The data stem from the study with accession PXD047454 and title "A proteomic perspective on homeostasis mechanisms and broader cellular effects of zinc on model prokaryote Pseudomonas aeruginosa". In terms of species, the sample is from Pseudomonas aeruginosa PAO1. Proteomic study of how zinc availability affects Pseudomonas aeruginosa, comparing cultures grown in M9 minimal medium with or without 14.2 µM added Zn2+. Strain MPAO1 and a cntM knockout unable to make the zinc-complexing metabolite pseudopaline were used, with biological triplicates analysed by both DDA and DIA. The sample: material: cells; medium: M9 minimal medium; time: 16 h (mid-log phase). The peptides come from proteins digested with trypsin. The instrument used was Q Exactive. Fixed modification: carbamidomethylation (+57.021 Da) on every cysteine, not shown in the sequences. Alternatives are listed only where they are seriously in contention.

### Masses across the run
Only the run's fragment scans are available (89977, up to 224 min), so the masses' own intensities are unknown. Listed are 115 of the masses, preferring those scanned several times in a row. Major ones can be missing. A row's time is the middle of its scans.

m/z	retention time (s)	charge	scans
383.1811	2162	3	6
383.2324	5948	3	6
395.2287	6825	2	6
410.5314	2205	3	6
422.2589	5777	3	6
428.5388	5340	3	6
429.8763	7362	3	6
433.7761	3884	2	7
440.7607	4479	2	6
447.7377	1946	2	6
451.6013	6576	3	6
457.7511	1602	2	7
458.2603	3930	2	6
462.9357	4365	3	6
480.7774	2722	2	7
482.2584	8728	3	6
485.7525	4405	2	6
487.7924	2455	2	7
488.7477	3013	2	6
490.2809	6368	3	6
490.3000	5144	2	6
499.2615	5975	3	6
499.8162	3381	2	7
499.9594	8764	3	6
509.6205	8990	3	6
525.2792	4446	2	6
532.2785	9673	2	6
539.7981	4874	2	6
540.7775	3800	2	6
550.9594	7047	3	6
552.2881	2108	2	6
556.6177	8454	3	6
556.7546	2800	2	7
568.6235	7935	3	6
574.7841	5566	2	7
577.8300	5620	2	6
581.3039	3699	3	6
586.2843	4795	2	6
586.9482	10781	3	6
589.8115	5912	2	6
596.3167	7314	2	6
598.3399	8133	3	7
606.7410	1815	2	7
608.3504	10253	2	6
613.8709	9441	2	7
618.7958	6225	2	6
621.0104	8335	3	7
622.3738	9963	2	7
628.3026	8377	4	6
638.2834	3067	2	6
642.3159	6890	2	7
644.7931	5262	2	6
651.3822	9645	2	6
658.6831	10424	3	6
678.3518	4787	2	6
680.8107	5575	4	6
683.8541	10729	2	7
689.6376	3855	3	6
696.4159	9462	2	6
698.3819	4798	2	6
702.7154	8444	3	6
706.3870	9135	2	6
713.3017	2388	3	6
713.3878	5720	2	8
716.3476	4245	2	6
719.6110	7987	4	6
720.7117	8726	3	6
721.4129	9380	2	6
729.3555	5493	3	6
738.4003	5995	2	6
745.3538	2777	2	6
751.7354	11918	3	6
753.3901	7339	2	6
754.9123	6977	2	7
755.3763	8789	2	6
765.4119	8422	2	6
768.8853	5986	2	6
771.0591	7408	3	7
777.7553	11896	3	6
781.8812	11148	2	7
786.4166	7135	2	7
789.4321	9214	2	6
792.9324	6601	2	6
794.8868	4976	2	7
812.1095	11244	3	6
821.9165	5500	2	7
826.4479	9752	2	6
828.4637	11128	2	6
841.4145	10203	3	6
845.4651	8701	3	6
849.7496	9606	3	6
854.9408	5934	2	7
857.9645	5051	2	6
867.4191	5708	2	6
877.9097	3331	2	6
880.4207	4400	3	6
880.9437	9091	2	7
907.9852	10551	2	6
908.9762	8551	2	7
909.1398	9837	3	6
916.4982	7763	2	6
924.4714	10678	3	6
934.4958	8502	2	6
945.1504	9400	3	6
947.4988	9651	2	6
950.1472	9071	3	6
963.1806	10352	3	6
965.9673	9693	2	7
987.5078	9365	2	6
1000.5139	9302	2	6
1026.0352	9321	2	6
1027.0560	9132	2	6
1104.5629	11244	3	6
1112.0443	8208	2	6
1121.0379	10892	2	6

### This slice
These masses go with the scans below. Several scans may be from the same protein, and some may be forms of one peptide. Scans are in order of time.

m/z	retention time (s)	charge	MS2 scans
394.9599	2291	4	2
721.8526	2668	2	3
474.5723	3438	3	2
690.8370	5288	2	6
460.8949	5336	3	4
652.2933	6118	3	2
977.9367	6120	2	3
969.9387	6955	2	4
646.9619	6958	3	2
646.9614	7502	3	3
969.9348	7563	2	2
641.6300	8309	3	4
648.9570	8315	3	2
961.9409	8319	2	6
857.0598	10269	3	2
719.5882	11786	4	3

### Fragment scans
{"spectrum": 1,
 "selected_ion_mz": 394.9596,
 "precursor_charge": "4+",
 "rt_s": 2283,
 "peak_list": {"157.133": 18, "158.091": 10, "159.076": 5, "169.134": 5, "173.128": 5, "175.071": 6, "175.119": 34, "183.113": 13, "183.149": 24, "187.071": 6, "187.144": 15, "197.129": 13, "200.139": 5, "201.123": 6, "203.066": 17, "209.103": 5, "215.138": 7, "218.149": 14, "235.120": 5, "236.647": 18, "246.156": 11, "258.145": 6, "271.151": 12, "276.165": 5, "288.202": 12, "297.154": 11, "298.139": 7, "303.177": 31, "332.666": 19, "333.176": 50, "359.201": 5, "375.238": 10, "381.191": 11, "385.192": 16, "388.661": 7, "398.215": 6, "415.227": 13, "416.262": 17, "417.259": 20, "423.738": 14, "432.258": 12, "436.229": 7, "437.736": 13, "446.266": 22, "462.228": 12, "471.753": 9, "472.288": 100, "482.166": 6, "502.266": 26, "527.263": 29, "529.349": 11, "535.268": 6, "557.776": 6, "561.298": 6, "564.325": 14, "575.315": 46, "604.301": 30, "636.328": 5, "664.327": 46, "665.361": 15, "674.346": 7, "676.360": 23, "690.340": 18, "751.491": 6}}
Possible peptides:
1) RNNAAHPIEQIGEK (prob. 99%)
Source protein: Ketol-acid reductoisomerase (NADP(+)) (ilvC, Q9HVA2)
Identified fragments: [(258.145, "y2-18"), (271.151, "b2"), (332.666, "b6^2+"), (333.176, "y3"), (381.191, "b7^2+"), (385.192, "b3"), (398.215, "y11^3+"), (436.229, "y12^3+"), (437.736, "b8^2+"), (446.266, "y4"), (527.263, "b5"), (557.776, "b10-17^2+"), (561.298, "y10^2+"), (636.328, "a6"), (664.327, "b6")]

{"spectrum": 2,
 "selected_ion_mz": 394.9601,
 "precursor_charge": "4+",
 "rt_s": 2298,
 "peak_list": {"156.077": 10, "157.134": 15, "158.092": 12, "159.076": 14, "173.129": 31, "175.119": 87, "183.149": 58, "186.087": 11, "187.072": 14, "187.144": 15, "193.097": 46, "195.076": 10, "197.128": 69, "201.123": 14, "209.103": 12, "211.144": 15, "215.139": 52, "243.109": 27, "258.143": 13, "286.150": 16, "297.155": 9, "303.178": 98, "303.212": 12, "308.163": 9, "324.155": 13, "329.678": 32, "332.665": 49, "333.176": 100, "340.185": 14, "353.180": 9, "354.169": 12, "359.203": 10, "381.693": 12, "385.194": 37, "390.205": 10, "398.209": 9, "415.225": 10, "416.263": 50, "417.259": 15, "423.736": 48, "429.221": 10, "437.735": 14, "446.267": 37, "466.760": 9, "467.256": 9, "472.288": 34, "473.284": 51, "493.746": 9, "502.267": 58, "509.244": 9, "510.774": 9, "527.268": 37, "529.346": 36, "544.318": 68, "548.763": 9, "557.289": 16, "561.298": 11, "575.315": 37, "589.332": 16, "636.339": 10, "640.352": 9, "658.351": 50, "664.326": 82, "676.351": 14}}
Same precursor as scan 1 and at about the same time. Shared peaks include scan 1's b3, b5, b6, b6^2+, b8^2+, y3, y10^2+ and y11^3+.
Possible peptides:
1) RNNAAHPIEQIGEK (prob. 99%)
Source protein: Ketol-acid reductoisomerase (NADP(+)) (ilvC, Q9HVA2)
Identified fragments: [(258.143, "y2-18"), (324.155, "b6-17^2+"), (332.665, "b6^2+"), (333.176, "y3"), (340.185, "PIE internal"), (385.194, "b3"), (398.209, "y11^3+"), (429.221, "b8-17^2+"), (437.735, "b8^2+"), (493.746, "b9-17^2+"), (527.268, "b5"), (557.289, "y5-17"), (561.298, "y10^2+"), (664.326, "b6")]

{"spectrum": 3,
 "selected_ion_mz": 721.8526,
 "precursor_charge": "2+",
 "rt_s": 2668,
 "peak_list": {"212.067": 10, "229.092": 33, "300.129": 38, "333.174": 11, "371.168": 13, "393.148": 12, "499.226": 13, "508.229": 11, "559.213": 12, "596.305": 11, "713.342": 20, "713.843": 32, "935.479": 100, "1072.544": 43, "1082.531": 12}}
Possible peptides: not identified

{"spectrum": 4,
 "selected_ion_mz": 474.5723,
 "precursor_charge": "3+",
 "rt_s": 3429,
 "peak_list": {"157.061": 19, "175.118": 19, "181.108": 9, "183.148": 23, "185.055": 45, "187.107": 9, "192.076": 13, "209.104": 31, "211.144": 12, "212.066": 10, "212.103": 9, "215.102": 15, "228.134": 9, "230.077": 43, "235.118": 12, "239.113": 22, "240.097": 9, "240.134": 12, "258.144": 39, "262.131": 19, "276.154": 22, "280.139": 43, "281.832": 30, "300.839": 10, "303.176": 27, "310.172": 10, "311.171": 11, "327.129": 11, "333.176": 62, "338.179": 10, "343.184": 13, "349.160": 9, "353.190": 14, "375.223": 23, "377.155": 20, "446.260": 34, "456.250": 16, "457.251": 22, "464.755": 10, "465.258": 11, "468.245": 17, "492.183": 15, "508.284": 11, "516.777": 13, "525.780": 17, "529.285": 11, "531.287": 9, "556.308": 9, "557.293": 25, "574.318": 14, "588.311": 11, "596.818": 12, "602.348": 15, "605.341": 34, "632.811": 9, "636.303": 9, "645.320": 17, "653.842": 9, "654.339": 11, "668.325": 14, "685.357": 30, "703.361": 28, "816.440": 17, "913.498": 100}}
Relative to scan 1, this peptide measures about 155.11 Da lighter. The peaks in common include that scan's y3 and y4. Moved by the same mass: that scan's b3 to 230.077 (b2 here).
Possible peptides:
1) NN[Deamidated]AAHPIEQIGEK (prob. 55%)
2) N[Deamidated]NAAHPIEQIGEK (prob. 45%)
The peaks do not settle the modification site.
Source protein: Ketol-acid reductoisomerase (NADP(+)) (ilvC, Q9HVA2)
Identified fragments (top candidate): [(181.108, "AH-28 internal"), (183.148, "PI-28 internal"), (209.104, "AH internal"), (211.144, "PI internal"), (212.066, "b2-18"), (230.077, "b2"), (235.118, "HP internal"), (258.144, "y2-18"), (276.154, "y2"), (280.139, "AAH internal"), (333.176, "y3"), (446.260, "y4"), (457.251, "y8^2+"), (468.245, "PIEQ internal"), (492.183, "b5-17"), (516.777, "y9-18^2+"), (525.780, "y9^2+"), (556.308, "y5-18"), (557.293, "y5-17"), (574.318, "y5"), (588.311, "y11-17^2+"), (596.818, "y11^2+"), (703.361, "y6"), (816.440, "y7"), (913.498, "y8")]

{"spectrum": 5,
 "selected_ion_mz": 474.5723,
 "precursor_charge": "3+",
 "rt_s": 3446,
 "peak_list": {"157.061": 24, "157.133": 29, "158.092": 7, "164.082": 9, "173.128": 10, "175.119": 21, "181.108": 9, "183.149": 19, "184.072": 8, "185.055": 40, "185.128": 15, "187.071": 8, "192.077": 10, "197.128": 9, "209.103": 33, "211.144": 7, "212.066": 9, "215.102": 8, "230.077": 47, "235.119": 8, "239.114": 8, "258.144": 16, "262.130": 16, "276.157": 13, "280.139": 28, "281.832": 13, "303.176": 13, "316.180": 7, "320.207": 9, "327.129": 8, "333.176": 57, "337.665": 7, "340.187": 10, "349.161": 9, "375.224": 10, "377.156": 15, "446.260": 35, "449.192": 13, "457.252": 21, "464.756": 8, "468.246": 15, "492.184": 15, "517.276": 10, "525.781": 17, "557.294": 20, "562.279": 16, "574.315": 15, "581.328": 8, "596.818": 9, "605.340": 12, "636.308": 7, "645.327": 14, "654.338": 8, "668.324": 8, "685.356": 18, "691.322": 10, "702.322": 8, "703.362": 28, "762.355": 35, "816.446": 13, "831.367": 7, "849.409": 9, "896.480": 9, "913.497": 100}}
Against scan 1, the neutral mass is about 155.11 Da lighter. The peaks in common include scan 1's y3 and y4. Moved by the same mass: scan 1's b3 to 230.077 (b2 here).
Possible peptides:
1) NN[Deamidated]AAHPIEQIGEK (prob. 95%)
2) N[Deamidated]NAAHPIEQIGEK (prob. 5%)
The peaks do not settle the modification site.
Source protein: Ketol-acid reductoisomerase (NADP(+)) (ilvC, Q9HVA2)
Identified fragments (top candidate): [(181.108, "AH-28 internal"), (183.149, "PI-28 internal"), (187.071, "N[Deamidated]A internal"), (209.103, "AH internal"), (211.144, "PI internal"), (212.066, "b2-18"), (230.077, "b2"), (235.119, "HP internal"), (258.144, "y2-18"), (276.157, "y2"), (280.139, "AAH internal"), (333.176, "y3"), (340.187, "PIE internal"), (446.260, "y4"), (457.252, "y8^2+"), (468.246, "PIEQ internal"), (492.184, "b5-17"), (525.781, "y9^2+"), (557.294, "y5-17"), (574.315, "y5"), (581.328, "PIEQI internal"), (596.818, "y11^2+"), (645.327, "y12-18^2+"), (654.338, "y12^2+"), (685.356, "y6-18"), (702.322, "b7-17"), (703.362, "y6"), (816.446, "y7"), (831.367, "b8-17"), (913.497, "y8")]

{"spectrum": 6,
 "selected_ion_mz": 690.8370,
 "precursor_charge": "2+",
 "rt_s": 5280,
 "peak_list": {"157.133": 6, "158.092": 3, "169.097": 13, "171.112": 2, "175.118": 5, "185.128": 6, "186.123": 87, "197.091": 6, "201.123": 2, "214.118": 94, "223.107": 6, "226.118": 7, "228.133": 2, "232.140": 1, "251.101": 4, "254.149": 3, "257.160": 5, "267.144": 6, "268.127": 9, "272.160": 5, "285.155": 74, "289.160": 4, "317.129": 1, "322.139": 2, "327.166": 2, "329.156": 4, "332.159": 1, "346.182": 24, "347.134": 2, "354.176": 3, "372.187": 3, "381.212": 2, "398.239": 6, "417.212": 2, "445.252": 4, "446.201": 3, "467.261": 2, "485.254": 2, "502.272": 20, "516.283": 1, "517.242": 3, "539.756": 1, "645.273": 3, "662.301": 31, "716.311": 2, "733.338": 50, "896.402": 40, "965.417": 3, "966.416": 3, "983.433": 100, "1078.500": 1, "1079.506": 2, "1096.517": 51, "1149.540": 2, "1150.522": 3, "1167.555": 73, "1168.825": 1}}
Possible peptides:
1) NVALSYACGVGGGR (prob. 99%)
Source protein: Ketol-acid reductoisomerase (NADP(+)) (ilvC, Q9HVA2)
Identified fragments: [(157.133, "AL-28 internal"), (158.092, "y1-17"), (171.112, "VA internal"), (175.118, "y1"), (185.128, "AL internal"), (186.123, "a2"), (197.091, "b2-17"), (201.123, "LS internal"), (214.118, "b2"), (223.107, "SY-28 internal"), (232.140, "y2"), (251.101, "SY internal"), (254.149, "ALS-18 internal"), (257.160, "a3"), (267.144, "b3-18"), (268.127, "b3-17"), (272.160, "ALS internal"), (285.155, "b3"), (289.160, "y3"), (317.129, "CGV internal"), (322.139, "SYA internal"), (329.156, "y4-17"), (346.182, "y4"), (381.212, "b4-17"), (398.239, "b4"), (445.252, "y5"), (467.261, "b5-18"), (502.272, "y6"), (539.756, "y11-18^2+"), (645.273, "y7-17"), (662.301, "y7"), (716.311, "y8-17"), (733.338, "y8"), (896.402, "y9"), (965.417, "y10-18"), (966.416, "y10-17"), (983.433, "y10"), (1078.500, "y11-18"), (1096.517, "y11"), (1149.540, "b12"), (1150.522, "y12-17"), (1167.555, "y12")]

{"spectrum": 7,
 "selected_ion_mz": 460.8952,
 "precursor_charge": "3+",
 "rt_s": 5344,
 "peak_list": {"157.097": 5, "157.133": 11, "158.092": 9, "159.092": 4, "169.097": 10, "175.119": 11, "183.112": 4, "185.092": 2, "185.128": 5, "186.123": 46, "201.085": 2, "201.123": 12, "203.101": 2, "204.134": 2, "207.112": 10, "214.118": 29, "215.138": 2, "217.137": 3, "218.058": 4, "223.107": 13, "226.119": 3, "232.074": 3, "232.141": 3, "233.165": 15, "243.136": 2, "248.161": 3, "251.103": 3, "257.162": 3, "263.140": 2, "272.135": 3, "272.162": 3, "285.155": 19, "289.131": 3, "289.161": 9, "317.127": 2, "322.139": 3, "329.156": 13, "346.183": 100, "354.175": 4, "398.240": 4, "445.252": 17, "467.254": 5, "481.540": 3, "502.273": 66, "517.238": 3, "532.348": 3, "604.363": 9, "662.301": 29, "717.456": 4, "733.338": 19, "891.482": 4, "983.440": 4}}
The same neutral mass as scan 6, in a different charge state. Recurring here: scan 6's y2, y3, y4, y5, y6, y7, y8 and y10.
Possible peptides:
1) NVALSYACGVGGGR (prob. 99%)
Source protein: Ketol-acid reductoisomerase (NADP(+)) (ilvC, Q9HVA2)
Identified fragments: [(157.097, "GV internal"), (157.133, "AL-28 internal"), (158.092, "y1-17"), (175.119, "y1"), (183.112, "LS-18 internal"), (185.128, "AL internal"), (186.123, "a2"), (201.123, "LS internal"), (214.118, "b2"), (218.058, "CG internal"), (223.107, "SY-28 internal"), (232.074, "AC internal"), (232.141, "y2"), (251.103, "SY internal"), (257.162, "a3"), (272.135, "y3-17"), (272.162, "ALS internal"), (285.155, "b3"), (289.161, "y3"), (317.127, "CGV internal"), (322.139, "SYA internal"), (329.156, "y4-17"), (346.183, "y4"), (398.240, "b4"), (445.252, "y5"), (467.254, "b5-18"), (502.273, "y6"), (662.301, "y7"), (733.338, "y8"), (983.440, "y10")]

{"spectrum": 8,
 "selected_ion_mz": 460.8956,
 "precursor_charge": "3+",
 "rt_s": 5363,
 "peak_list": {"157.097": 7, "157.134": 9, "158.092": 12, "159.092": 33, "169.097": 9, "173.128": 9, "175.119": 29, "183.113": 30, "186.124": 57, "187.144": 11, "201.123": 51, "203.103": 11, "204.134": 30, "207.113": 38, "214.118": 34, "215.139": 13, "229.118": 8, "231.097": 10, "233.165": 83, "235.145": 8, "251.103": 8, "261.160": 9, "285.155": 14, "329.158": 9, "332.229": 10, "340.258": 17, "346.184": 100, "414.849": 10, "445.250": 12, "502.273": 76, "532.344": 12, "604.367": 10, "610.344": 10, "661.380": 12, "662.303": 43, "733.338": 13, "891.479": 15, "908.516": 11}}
Same precursor as scan 7 and at about the same time. The peaks in common include that scan's b2, b3, y1, y4, y5, y6, y7 and y8.
Possible peptides:
1) NVALSYACGVGGGR (prob. 99%)
Source protein: Ketol-acid reductoisomerase (NADP(+)) (ilvC, Q9HVA2)
Identified fragments: [(157.097, "GV internal"), (158.092, "y1-17"), (173.128, "LS-28 internal"), (175.119, "y1"), (183.113, "LS-18 internal"), (186.124, "a2"), (201.123, "LS internal"), (214.118, "b2"), (251.103, "SY internal"), (285.155, "b3"), (329.158, "y4-17"), (346.184, "y4"), (445.250, "y5"), (502.273, "y6"), (662.303, "y7"), (733.338, "y8")]

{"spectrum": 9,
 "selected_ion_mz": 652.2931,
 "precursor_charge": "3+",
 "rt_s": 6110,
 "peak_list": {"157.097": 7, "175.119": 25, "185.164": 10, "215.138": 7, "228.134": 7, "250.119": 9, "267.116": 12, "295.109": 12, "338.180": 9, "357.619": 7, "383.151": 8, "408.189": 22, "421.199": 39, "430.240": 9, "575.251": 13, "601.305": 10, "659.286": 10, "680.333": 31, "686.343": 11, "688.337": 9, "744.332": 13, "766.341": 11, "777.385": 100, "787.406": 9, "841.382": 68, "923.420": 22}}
Possible peptides:
1) M[Oxidation]FITEGAANYPSM[Oxidation]TAYR (prob. 99%)
Source protein: Ketol-acid reductoisomerase (NADP(+)) (ilvC, Q9HVA2)
Identified fragments: [(175.119, "y1"), (215.138, "IT internal"), (267.116, "a2"), (295.109, "b2"), (338.180, "y2"), (408.189, "b3"), (421.199, "y7^2+"), (659.286, "y12^2+"), (680.333, "y6-64"), (744.332, "y6"), (766.341, "b7"), (777.385, "y7-64"), (841.382, "y7")]

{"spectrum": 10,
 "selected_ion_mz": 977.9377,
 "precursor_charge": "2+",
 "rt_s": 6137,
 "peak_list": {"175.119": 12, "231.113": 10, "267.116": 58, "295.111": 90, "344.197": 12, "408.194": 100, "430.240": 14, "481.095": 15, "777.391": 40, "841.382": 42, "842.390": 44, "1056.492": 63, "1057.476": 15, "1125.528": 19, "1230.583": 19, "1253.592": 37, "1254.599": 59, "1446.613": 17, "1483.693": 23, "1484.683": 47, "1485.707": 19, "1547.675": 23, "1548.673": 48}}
Same neutral mass as scan 9, at another charge and at about the same time. Recurring here: scan 9's b2, b3, y1 and y7.
Possible peptides:
1) M[Oxidation]FITEGAANYPSM[Oxidation]TAYR (prob. 90%)
Source protein: Ketol-acid reductoisomerase (NADP(+)) (ilvC, Q9HVA2)
Identified fragments: [(175.119, "y1"), (231.113, "b2-64"), (267.116, "a2"), (295.111, "b2"), (344.197, "b3-64"), (408.194, "b3"), (777.391, "y7-64"), (841.382, "y7"), (842.390, "y7 iso1"), (1125.528, "y10-64"), (1253.592, "y12-64"), (1446.613, "y13"), (1547.675, "y14")]

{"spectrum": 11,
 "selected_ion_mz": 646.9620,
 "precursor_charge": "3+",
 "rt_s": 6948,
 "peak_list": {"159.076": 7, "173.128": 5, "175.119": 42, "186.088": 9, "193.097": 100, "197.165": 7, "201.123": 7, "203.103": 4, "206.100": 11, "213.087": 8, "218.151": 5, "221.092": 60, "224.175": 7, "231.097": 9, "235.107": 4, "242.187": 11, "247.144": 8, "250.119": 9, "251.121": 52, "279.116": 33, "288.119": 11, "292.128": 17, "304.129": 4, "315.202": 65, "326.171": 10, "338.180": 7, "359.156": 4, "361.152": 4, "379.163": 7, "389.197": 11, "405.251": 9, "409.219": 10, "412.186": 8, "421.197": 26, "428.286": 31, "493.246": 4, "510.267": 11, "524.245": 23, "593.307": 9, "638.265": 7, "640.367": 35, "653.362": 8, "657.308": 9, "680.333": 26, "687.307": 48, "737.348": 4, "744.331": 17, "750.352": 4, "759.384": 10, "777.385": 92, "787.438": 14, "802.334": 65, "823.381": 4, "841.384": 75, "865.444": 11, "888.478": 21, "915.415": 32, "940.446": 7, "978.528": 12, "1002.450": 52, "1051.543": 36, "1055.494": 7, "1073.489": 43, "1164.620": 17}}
Relative to scan 9, this peptide measures about 15.99 Da lighter. Recurring here: that scan's y1, y2, y6, y7 and y7^2+. Moved by the same mass: that scan's b2 to 279.116, b7 to 750.352.
Possible peptides:
1) MFITEGAANYPSM[Oxidation]TAYR (prob. 99%)
Source protein: Ketol-acid reductoisomerase (NADP(+)) (ilvC, Q9HVA2)
Identified fragments: [(175.119, "y1"), (251.121, "a2"), (279.116, "b2"), (288.119, "TEG internal"), (338.180, "y2"), (359.156, "TEGA internal"), (389.197, "y7-64^2+"), (409.219, "y3"), (412.186, "y7-18^2+"), (421.197, "y7^2+"), (493.246, "b4"), (510.267, "y4"), (593.307, "y5-64"), (657.308, "y5"), (680.333, "y6-64"), (744.331, "y6"), (750.352, "b7"), (777.385, "y7-64"), (823.381, "y7-18"), (841.384, "y7"), (940.446, "y8-64")]
Likely co-fragmented peptide: KLYTFPDLPAK (2+, m/z 646.87): y2 218.151, b2 242.187, y3 315.202, b3 405.251, y4 428.286, y6 640.367, b5 653.362, y7 787.438, b7 865.444, y8 888.478, b8 978.528, y9 1051.543

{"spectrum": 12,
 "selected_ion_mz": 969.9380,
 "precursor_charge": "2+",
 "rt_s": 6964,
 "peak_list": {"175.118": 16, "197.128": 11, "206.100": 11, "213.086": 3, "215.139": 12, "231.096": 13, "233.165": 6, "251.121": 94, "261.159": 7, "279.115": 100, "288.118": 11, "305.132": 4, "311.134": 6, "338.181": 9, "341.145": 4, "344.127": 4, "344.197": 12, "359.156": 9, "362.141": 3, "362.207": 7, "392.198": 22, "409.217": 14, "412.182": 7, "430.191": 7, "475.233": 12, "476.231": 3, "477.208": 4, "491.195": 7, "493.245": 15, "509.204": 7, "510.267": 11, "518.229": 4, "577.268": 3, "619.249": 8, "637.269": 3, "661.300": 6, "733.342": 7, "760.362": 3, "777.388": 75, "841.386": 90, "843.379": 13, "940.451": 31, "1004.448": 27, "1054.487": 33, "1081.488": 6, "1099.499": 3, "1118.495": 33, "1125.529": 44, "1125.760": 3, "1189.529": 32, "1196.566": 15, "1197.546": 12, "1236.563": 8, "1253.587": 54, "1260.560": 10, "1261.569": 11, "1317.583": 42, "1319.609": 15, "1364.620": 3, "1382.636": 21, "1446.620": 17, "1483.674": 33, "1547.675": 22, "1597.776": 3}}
The same neutral mass as scan 11, at another charge and at about the same time. The peaks in common include that scan's b2, b4, y1, y2, y3, y4 and y7.
Possible peptides:
1) MFITEGAANYPSM[Oxidation]TAYR (prob. 99%)
Source protein: Ketol-acid reductoisomerase (NADP(+)) (ilvC, Q9HVA2)
Identified fragments: [(175.118, "y1"), (197.128, "IT-18 internal"), (213.086, "TE-18 internal"), (215.139, "IT internal"), (231.096, "TE internal"), (233.165, "FI-28 internal"), (251.121, "a2"), (261.159, "FI internal"), (279.115, "b2"), (288.118, "TEG internal"), (338.181, "y2"), (344.197, "FIT-18 internal"), (359.156, "TEGA internal"), (362.207, "FIT internal"), (392.198, "b3"), (409.217, "y3"), (475.233, "b4-18"), (493.245, "b4"), (510.267, "y4"), (661.300, "b6-18"), (777.388, "y7-64"), (841.386, "y7"), (940.451, "y8-64"), (1004.448, "y8"), (1054.487, "y9-64"), (1118.495, "y9"), (1125.529, "y10-64"), (1189.529, "y10"), (1196.566, "y11-64"), (1253.587, "y12-64"), (1260.560, "y11"), (1261.569, "y11 iso1"), (1317.583, "y12"), (1382.636, "y13-64"), (1446.620, "y13"), (1483.674, "y14-64"), (1547.675, "y14")]

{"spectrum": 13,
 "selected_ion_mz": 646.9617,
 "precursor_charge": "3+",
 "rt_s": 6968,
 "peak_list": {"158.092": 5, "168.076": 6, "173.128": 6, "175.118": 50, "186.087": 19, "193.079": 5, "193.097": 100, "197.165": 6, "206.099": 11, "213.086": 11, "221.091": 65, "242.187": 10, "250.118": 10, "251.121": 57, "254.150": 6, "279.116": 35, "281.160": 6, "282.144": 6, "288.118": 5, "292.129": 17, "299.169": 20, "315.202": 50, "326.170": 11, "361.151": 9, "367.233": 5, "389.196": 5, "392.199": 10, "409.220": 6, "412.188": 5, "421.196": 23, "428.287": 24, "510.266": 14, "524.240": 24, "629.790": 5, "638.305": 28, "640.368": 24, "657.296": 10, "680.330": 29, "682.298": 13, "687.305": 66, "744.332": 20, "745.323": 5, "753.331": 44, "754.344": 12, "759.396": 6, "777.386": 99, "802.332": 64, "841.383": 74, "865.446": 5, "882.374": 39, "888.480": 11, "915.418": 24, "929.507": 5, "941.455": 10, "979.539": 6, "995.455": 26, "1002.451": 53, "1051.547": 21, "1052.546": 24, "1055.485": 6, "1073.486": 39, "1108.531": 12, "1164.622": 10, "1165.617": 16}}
Same precursor as scan 11 and at about the same time. The peaks in common include that scan's b2, y1, y3, y4, y5, y6, y7 and y7^2+.
Possible peptides:
1) MFITEGAANYPSM[Oxidation]TAYR (prob. 99%)
Source protein: Ketol-acid reductoisomerase (NADP(+)) (ilvC, Q9HVA2)
Identified fragments: [(158.092, "y1-17"), (175.118, "y1"), (251.121, "a2"), (279.116, "b2"), (288.118, "TEG internal"), (389.196, "y7-64^2+"), (392.199, "b3"), (409.220, "y3"), (412.188, "y7-18^2+"), (421.196, "y7^2+"), (510.266, "y4"), (657.296, "y5"), (680.330, "y6-64"), (744.332, "y6"), (777.386, "y7-64"), (841.383, "y7")]
Likely co-fragmented peptide: KLYTFPDLPAK (2+, m/z 646.87): b2 242.187, y3 315.202, y4 428.287, y6 640.368, b7 865.446, y8 888.480, y9 1051.547, y10 1164.622

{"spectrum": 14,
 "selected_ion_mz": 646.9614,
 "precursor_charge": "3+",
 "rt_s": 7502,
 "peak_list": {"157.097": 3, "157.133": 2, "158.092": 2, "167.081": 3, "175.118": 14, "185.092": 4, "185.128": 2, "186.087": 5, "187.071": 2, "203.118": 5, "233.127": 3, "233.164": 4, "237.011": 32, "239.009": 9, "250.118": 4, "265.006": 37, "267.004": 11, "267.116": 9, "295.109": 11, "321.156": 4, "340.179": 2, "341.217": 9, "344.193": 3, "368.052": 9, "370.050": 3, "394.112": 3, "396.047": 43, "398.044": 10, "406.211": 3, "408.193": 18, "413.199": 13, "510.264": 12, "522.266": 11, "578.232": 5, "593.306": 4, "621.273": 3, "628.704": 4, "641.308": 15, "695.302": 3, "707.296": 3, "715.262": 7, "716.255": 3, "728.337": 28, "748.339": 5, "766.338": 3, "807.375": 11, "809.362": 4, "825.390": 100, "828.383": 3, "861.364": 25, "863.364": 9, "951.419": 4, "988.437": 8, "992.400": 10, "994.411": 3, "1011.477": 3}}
Against scan 9, the neutral mass is about 16.00 Da lighter. The peaks in common include scan 9's b2, b3, b7 and y1. Shifted by that mass, divided by the ion's charge: that scan's y6 to 728.337, y7 to 825.390, y7^2+ to 413.199.
Possible peptides:
1) M[Oxidation]FITEGAANYPSMTAYR (prob. 99%)
Source protein: Ketol-acid reductoisomerase (NADP(+)) (ilvC, Q9HVA2)
Identified fragments: [(157.097, "PS-28 internal"), (158.092, "y1-17"), (167.081, "PS-18 internal"), (175.118, "y1"), (185.092, "PS internal"), (186.087, "AN internal"), (187.071, "EG internal"), (267.116, "a2"), (295.109, "b2"), (321.156, "y5^2+"), (344.193, "b3-64"), (408.193, "b3"), (413.199, "y7^2+"), (510.264, "y4"), (641.308, "y5"), (695.302, "b6"), (707.296, "y13-17^2+"), (728.337, "y6"), (748.339, "b7-18"), (766.338, "b7"), (807.375, "y7-18"), (825.390, "y7"), (951.419, "b9")]

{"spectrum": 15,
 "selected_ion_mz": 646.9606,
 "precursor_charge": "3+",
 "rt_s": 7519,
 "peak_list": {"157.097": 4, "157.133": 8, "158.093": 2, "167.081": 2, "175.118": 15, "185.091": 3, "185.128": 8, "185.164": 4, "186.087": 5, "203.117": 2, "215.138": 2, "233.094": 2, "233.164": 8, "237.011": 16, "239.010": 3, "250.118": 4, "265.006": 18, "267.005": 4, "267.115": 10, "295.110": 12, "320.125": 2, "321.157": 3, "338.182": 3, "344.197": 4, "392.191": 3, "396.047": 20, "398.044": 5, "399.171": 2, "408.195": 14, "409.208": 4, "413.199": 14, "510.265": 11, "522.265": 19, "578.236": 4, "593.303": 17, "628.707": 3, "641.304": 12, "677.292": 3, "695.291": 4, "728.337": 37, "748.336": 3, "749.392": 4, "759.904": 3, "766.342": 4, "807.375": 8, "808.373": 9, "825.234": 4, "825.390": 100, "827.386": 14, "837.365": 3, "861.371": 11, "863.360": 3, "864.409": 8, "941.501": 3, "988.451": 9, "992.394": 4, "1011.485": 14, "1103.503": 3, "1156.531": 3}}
Same neutral mass as scan 12, at another charge, but 9 min later. A modification may sit on another residue here, which would move the fragments between the two sites. The peaks in common include that scan's y1, y2 and y4.
Possible peptides:
1) M[Oxidation]FITEGAANYPSMTAYR (prob. 99%)
Source protein: Ketol-acid reductoisomerase (NADP(+)) (ilvC, Q9HVA2)
Identified fragments: [(157.097, "PS-28 internal"), (158.093, "y1-17"), (167.081, "PS-18 internal"), (175.118, "y1"), (185.091, "PS internal"), (186.087, "AN internal"), (215.138, "IT internal"), (233.094, "MT internal"), (267.115, "a2"), (295.110, "b2"), (320.125, "SMT internal"), (321.157, "y5^2+"), (338.182, "y2"), (344.197, "b3-64"), (392.191, "y3-17"), (408.195, "b3"), (413.199, "y7^2+"), (510.265, "y4"), (641.304, "y5"), (677.292, "b6-18"), (728.337, "y6"), (748.336, "b7-18"), (766.342, "b7"), (807.375, "y7-18"), (825.390, "y7"), (988.451, "y8")]

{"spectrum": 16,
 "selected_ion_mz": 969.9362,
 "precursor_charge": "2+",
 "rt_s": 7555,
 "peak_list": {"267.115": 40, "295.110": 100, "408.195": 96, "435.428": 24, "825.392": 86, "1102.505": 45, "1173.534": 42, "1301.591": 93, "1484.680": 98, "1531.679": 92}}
Same neutral mass as scan 15, at another charge. The peaks in common include that scan's b2, b3 and y7.
Possible peptides:
1) M[Oxidation]FITEGAANYPSMTAYR (prob. 90%)
Source protein: Ketol-acid reductoisomerase (NADP(+)) (ilvC, Q9HVA2)
Identified fragments: [(267.115, "a2"), (295.110, "b2"), (408.195, "b3"), (825.392, "y7"), (1102.505, "y9"), (1173.534, "y10"), (1301.591, "y12"), (1531.679, "y14")]

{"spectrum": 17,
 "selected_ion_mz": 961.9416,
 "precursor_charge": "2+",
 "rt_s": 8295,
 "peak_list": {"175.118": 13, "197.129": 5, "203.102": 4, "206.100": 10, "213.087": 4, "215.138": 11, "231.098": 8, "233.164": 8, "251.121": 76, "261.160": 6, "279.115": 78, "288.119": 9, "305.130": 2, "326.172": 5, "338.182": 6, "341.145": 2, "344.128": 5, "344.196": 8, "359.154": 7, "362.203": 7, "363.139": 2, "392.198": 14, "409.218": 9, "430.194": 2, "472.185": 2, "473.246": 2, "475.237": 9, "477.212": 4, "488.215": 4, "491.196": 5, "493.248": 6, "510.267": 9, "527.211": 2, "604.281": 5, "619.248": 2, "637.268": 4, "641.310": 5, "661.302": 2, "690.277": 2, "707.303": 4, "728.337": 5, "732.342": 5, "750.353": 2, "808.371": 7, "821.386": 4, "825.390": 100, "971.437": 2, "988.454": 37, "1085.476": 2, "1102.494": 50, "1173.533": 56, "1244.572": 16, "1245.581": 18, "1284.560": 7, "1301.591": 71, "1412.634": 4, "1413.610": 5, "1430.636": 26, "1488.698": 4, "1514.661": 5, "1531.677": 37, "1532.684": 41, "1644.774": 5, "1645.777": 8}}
Compared with scan 16, the neutral mass is about 15.99 Da lighter. Recurring here: scan 16's y7, y9, y10, y12 and y14. Moved by the same mass: that scan's b2 to 279.115, b3 to 392.198.
Possible peptides:
1) MFITEGAANYPSMTAYR (prob. 99%)
Source protein: Ketol-acid reductoisomerase (NADP(+)) (ilvC, Q9HVA2)
Identified fragments: [(175.118, "y1"), (197.129, "IT-18 internal"), (203.102, "TE-28 internal"), (213.087, "TE-18 internal"), (215.138, "IT internal"), (231.098, "TE internal"), (233.164, "FI-28 internal"), (251.121, "a2"), (261.160, "FI internal"), (279.115, "b2"), (288.119, "TEG internal"), (338.182, "y2"), (359.154, "TEGA internal"), (392.198, "b3"), (409.218, "y3"), (475.237, "b4-18"), (488.215, "PSMTA internal"), (493.248, "b4"), (510.267, "y4"), (604.281, "b5-18"), (641.310, "y5"), (661.302, "b6-18"), (707.303, "y13-17^2+"), (728.337, "y6"), (732.342, "b7-18"), (750.353, "b7"), (808.371, "y7-17"), (821.386, "b8"), (825.390, "y7"), (971.437, "y8-17"), (988.454, "y8"), (1085.476, "y9-17"), (1102.494, "y9"), (1173.533, "y10"), (1244.572, "y11"), (1245.581, "y11 iso1"), (1284.560, "y12-17"), (1301.591, "y12"), (1412.634, "y13-18"), (1413.610, "b13"), (1430.636, "y13"), (1514.661, "b14"), (1531.677, "y14"), (1532.684, "y14 iso1"), (1644.774, "y15"), (1645.777, "y15 iso1")]

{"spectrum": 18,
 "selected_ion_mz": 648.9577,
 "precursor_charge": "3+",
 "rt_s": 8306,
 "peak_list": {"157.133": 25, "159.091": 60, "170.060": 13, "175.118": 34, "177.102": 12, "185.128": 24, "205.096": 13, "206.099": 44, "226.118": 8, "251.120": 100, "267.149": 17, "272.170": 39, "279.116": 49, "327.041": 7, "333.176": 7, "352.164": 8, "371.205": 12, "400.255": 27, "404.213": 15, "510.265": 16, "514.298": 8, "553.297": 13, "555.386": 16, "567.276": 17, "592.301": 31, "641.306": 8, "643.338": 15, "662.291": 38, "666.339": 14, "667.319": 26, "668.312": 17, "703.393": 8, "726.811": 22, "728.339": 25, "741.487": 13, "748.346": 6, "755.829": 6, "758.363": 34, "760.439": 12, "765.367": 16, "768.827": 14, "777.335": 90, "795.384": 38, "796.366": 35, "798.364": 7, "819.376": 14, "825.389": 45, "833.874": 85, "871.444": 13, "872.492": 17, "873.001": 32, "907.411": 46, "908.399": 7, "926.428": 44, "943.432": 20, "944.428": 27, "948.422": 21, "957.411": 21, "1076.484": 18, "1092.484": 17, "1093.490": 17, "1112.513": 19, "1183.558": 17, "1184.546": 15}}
Compared with scan 17, the neutral mass is about 21.98 Da heavier. The peaks in common include scan 17's b2, y1, y4, y5, y6 and y7.
Possible peptides:
1) MFITEGAANYPSMTAYR and a sodium ion in place of a proton (+21.982 Da), position not fixed by the fragments (prob. 90%)
Source protein: Ketol-acid reductoisomerase (NADP(+)) (ilvC, Q9HVA2)
Identified fragments: [(175.118, "y1"), (251.120, "a2"), (279.116, "b2"), (510.265, "y4"), (641.306, "y5"), (726.811, "y13^2+"), (728.339, "y6"), (768.827, "y14-17^2+"), (777.335, "y14^2+"), (825.389, "y7"), (833.874, "y15^2+"), (907.411, "y16^2+"), (957.411, "b9")]

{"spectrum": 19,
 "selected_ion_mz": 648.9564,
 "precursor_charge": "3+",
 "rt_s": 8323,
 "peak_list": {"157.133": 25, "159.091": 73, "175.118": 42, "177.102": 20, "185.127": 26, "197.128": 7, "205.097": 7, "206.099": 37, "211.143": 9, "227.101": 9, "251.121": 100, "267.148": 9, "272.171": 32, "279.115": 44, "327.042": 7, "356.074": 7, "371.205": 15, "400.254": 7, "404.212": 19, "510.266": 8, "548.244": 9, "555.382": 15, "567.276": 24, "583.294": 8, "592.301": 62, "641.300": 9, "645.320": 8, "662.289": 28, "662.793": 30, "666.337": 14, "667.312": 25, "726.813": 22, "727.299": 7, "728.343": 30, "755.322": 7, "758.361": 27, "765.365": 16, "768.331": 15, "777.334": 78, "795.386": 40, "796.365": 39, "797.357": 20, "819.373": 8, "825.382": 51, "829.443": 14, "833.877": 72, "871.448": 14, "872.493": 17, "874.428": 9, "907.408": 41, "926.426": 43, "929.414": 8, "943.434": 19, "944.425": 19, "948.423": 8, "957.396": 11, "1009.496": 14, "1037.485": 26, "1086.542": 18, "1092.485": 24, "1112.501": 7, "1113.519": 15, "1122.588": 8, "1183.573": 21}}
The same precursor as scan 18 and at about the same time. Recurring here: that scan's y4, y5, y6, y7, y13^2+, y14^2+, y15^2+ and y16^2+.
Possible peptides:
1) MFITEGAANYPSMTAYR and a sodium ion in place of a proton (+21.982 Da), position not fixed by the fragments (prob. 90%)
Source protein: Ketol-acid reductoisomerase (NADP(+)) (ilvC, Q9HVA2)
Identified fragments: [(175.118, "y1"), (251.121, "a2"), (279.115, "b2"), (510.266, "y4"), (641.300, "y5"), (726.813, "y13^2+"), (728.343, "y6"), (768.331, "y14-18^2+"), (777.334, "y14^2+"), (825.382, "y7"), (833.877, "y15^2+"), (907.408, "y16^2+"), (929.414, "a9"), (957.396, "b9")]

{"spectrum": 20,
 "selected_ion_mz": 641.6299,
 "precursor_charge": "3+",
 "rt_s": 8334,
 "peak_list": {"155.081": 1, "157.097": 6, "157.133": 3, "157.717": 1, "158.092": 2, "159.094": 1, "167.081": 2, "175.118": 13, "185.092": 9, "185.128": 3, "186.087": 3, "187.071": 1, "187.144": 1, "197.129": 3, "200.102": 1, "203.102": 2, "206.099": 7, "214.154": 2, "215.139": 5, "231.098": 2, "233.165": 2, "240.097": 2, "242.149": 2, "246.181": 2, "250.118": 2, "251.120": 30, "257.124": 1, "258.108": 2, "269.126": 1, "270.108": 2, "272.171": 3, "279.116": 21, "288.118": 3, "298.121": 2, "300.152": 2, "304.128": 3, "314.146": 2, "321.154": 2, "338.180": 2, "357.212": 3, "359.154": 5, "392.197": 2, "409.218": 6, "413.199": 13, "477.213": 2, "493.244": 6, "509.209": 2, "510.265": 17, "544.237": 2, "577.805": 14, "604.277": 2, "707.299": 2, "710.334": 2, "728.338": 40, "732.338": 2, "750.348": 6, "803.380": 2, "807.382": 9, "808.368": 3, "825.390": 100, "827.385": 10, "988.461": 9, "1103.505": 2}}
The same neutral mass as scan 17, at another charge. Shared peaks include that scan's b7, y1, y2, y3, y4, y6, y7 and y8.
Possible peptides:
1) MFITEGAANYPSMTAYR (prob. 99%)
Source protein: Ketol-acid reductoisomerase (NADP(+)) (ilvC, Q9HVA2)
Identified fragments: [(157.097, "PS-28 internal"), (158.092, "y1-17"), (167.081, "PS-18 internal"), (175.118, "y1"), (185.092, "PS internal"), (186.087, "AN internal"), (187.071, "EG internal"), (187.144, "IT-28 internal"), (197.129, "IT-18 internal"), (200.102, "GAA internal"), (203.102, "TE-28 internal"), (215.139, "IT internal"), (231.098, "TE internal"), (240.097, "EGA-18 internal"), (251.120, "a2"), (257.124, "AAN internal"), (258.108, "EGA internal"), (270.108, "TEG-18 internal"), (279.116, "b2"), (288.118, "TEG internal"), (314.146, "GAAN internal"), (321.154, "y5^2+"), (338.180, "y2"), (359.154, "TEGA internal"), (392.197, "b3"), (409.218, "y3"), (413.199, "y7^2+"), (493.244, "b4"), (510.265, "y4"), (604.277, "b5-18"), (707.299, "y13-17^2+"), (710.334, "y6-18"), (728.338, "y6"), (732.338, "b7-18"), (750.348, "b7"), (803.380, "b8-18"), (807.382, "y7-18"), (808.368, "y7-17"), (825.390, "y7"), (988.461, "y8")]

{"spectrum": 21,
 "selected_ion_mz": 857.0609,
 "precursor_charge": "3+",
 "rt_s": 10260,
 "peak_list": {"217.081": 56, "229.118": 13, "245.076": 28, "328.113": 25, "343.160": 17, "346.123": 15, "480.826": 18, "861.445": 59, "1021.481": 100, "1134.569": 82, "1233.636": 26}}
Possible peptides:
1) DETETDLFGEQAVLCGGCVELVK (prob. 90%)
Source protein: Ketol-acid reductoisomerase (NADP(+)) (ilvC, Q9HVA2)
Identified fragments: [(217.081, "a2"), (229.118, "DL internal"), (245.076, "b2"), (328.113, "b3-18"), (346.123, "b3"), (861.445, "y8"), (1021.481, "y9"), (1134.569, "y10"), (1233.636, "y11")]

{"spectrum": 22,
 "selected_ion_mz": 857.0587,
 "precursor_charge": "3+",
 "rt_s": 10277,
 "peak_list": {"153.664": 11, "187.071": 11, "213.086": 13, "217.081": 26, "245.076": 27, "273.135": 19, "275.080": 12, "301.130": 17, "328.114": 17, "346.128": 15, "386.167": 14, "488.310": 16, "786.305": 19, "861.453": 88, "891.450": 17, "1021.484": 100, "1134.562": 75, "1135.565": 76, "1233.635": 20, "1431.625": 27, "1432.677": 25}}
Same precursor as scan 21 and at about the same time. Recurring here: that scan's b2, b3, y8, y9, y10 and y11.
Possible peptides:
1) DETETDLFGEQAVLCGGCVELVK (prob. 90%)
Source protein: Ketol-acid reductoisomerase (NADP(+)) (ilvC, Q9HVA2)
Identified fragments: [(187.071, "GE internal"), (217.081, "a2"), (245.076, "b2"), (275.080, "CGG internal"), (328.114, "b3-18"), (346.128, "b3"), (386.167, "GEQA internal"), (488.310, "y4"), (861.453, "y8"), (1021.484, "y9"), (1134.562, "y10"), (1135.565, "y10 iso1"), (1233.635, "y11")]

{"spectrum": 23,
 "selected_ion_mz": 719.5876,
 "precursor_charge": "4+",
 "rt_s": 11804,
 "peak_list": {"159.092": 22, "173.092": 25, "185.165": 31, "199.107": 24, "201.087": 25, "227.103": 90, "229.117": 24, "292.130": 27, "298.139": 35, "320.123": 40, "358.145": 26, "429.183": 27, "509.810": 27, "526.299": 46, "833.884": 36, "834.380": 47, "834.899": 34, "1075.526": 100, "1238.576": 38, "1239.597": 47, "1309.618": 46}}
Possible peptides:
1) AGFETLVEAGYAPEMAYFECLHELK (prob. 60%)
Source protein: Ketol-acid reductoisomerase (NADP(+)) (ilvC, Q9HVA2), if the peptide is right
Identified fragments: [(292.130, "AGY internal"), (298.139, "APE internal"), (358.145, "PEM internal"), (429.183, "APEM internal"), (526.299, "y4"), (833.884, "y13^2+"), (834.380, "y13^2+ iso1"), (1075.526, "y8"), (1309.618, "y10")]

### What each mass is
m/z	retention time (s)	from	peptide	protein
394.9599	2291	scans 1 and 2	RNNAAHPIEQIGEK	ilvC
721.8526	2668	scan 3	unknown	-
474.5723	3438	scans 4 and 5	NN[Deamidated]AAHPIEQIGEK (site uncertain)	ilvC
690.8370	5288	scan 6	NVALSYACGVGGGR	ilvC
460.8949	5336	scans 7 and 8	NVALSYACGVGGGR	ilvC
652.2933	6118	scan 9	M[Oxidation]FITEGAANYPSM[Oxidation]TAYR	ilvC
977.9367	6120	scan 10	M[Oxidation]FITEGAANYPSM[Oxidation]TAYR	ilvC
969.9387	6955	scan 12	MFITEGAANYPSM[Oxidation]TAYR	ilvC
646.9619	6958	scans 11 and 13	MFITEGAANYPSM[Oxidation]TAYR	ilvC
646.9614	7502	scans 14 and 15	M[Oxidation]FITEGAANYPSMTAYR	ilvC
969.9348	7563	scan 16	M[Oxidation]FITEGAANYPSMTAYR	ilvC
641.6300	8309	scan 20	MFITEGAANYPSMTAYR	ilvC
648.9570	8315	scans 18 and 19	MFITEGAANYPSMTAYR and a sodium ion in place of a proton (+21.982 Da), position not fixed by the fragments	ilvC
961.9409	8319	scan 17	MFITEGAANYPSMTAYR	ilvC
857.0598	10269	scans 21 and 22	DETETDLFGEQAVLCGGCVELVK	ilvC
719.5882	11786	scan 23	AGFETLVEAGYAPEMAYFECLHELK (uncertain)	ilvC, if the peptide is right

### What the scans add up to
- Scans 1, 2, 4, 5, 6, 7, 8, 9, 10, 11, 12, 13, 14, 15, 16, 17, 18, 19, 20, 21 and 22: 5 peptides of Ketol-acid reductoisomerase (NADP(+)) (ilvC, Q9HVA2). These scans cover residues 162-175, 185-207 and 289-319 of its 338 residues. Scan 23 may belong here too.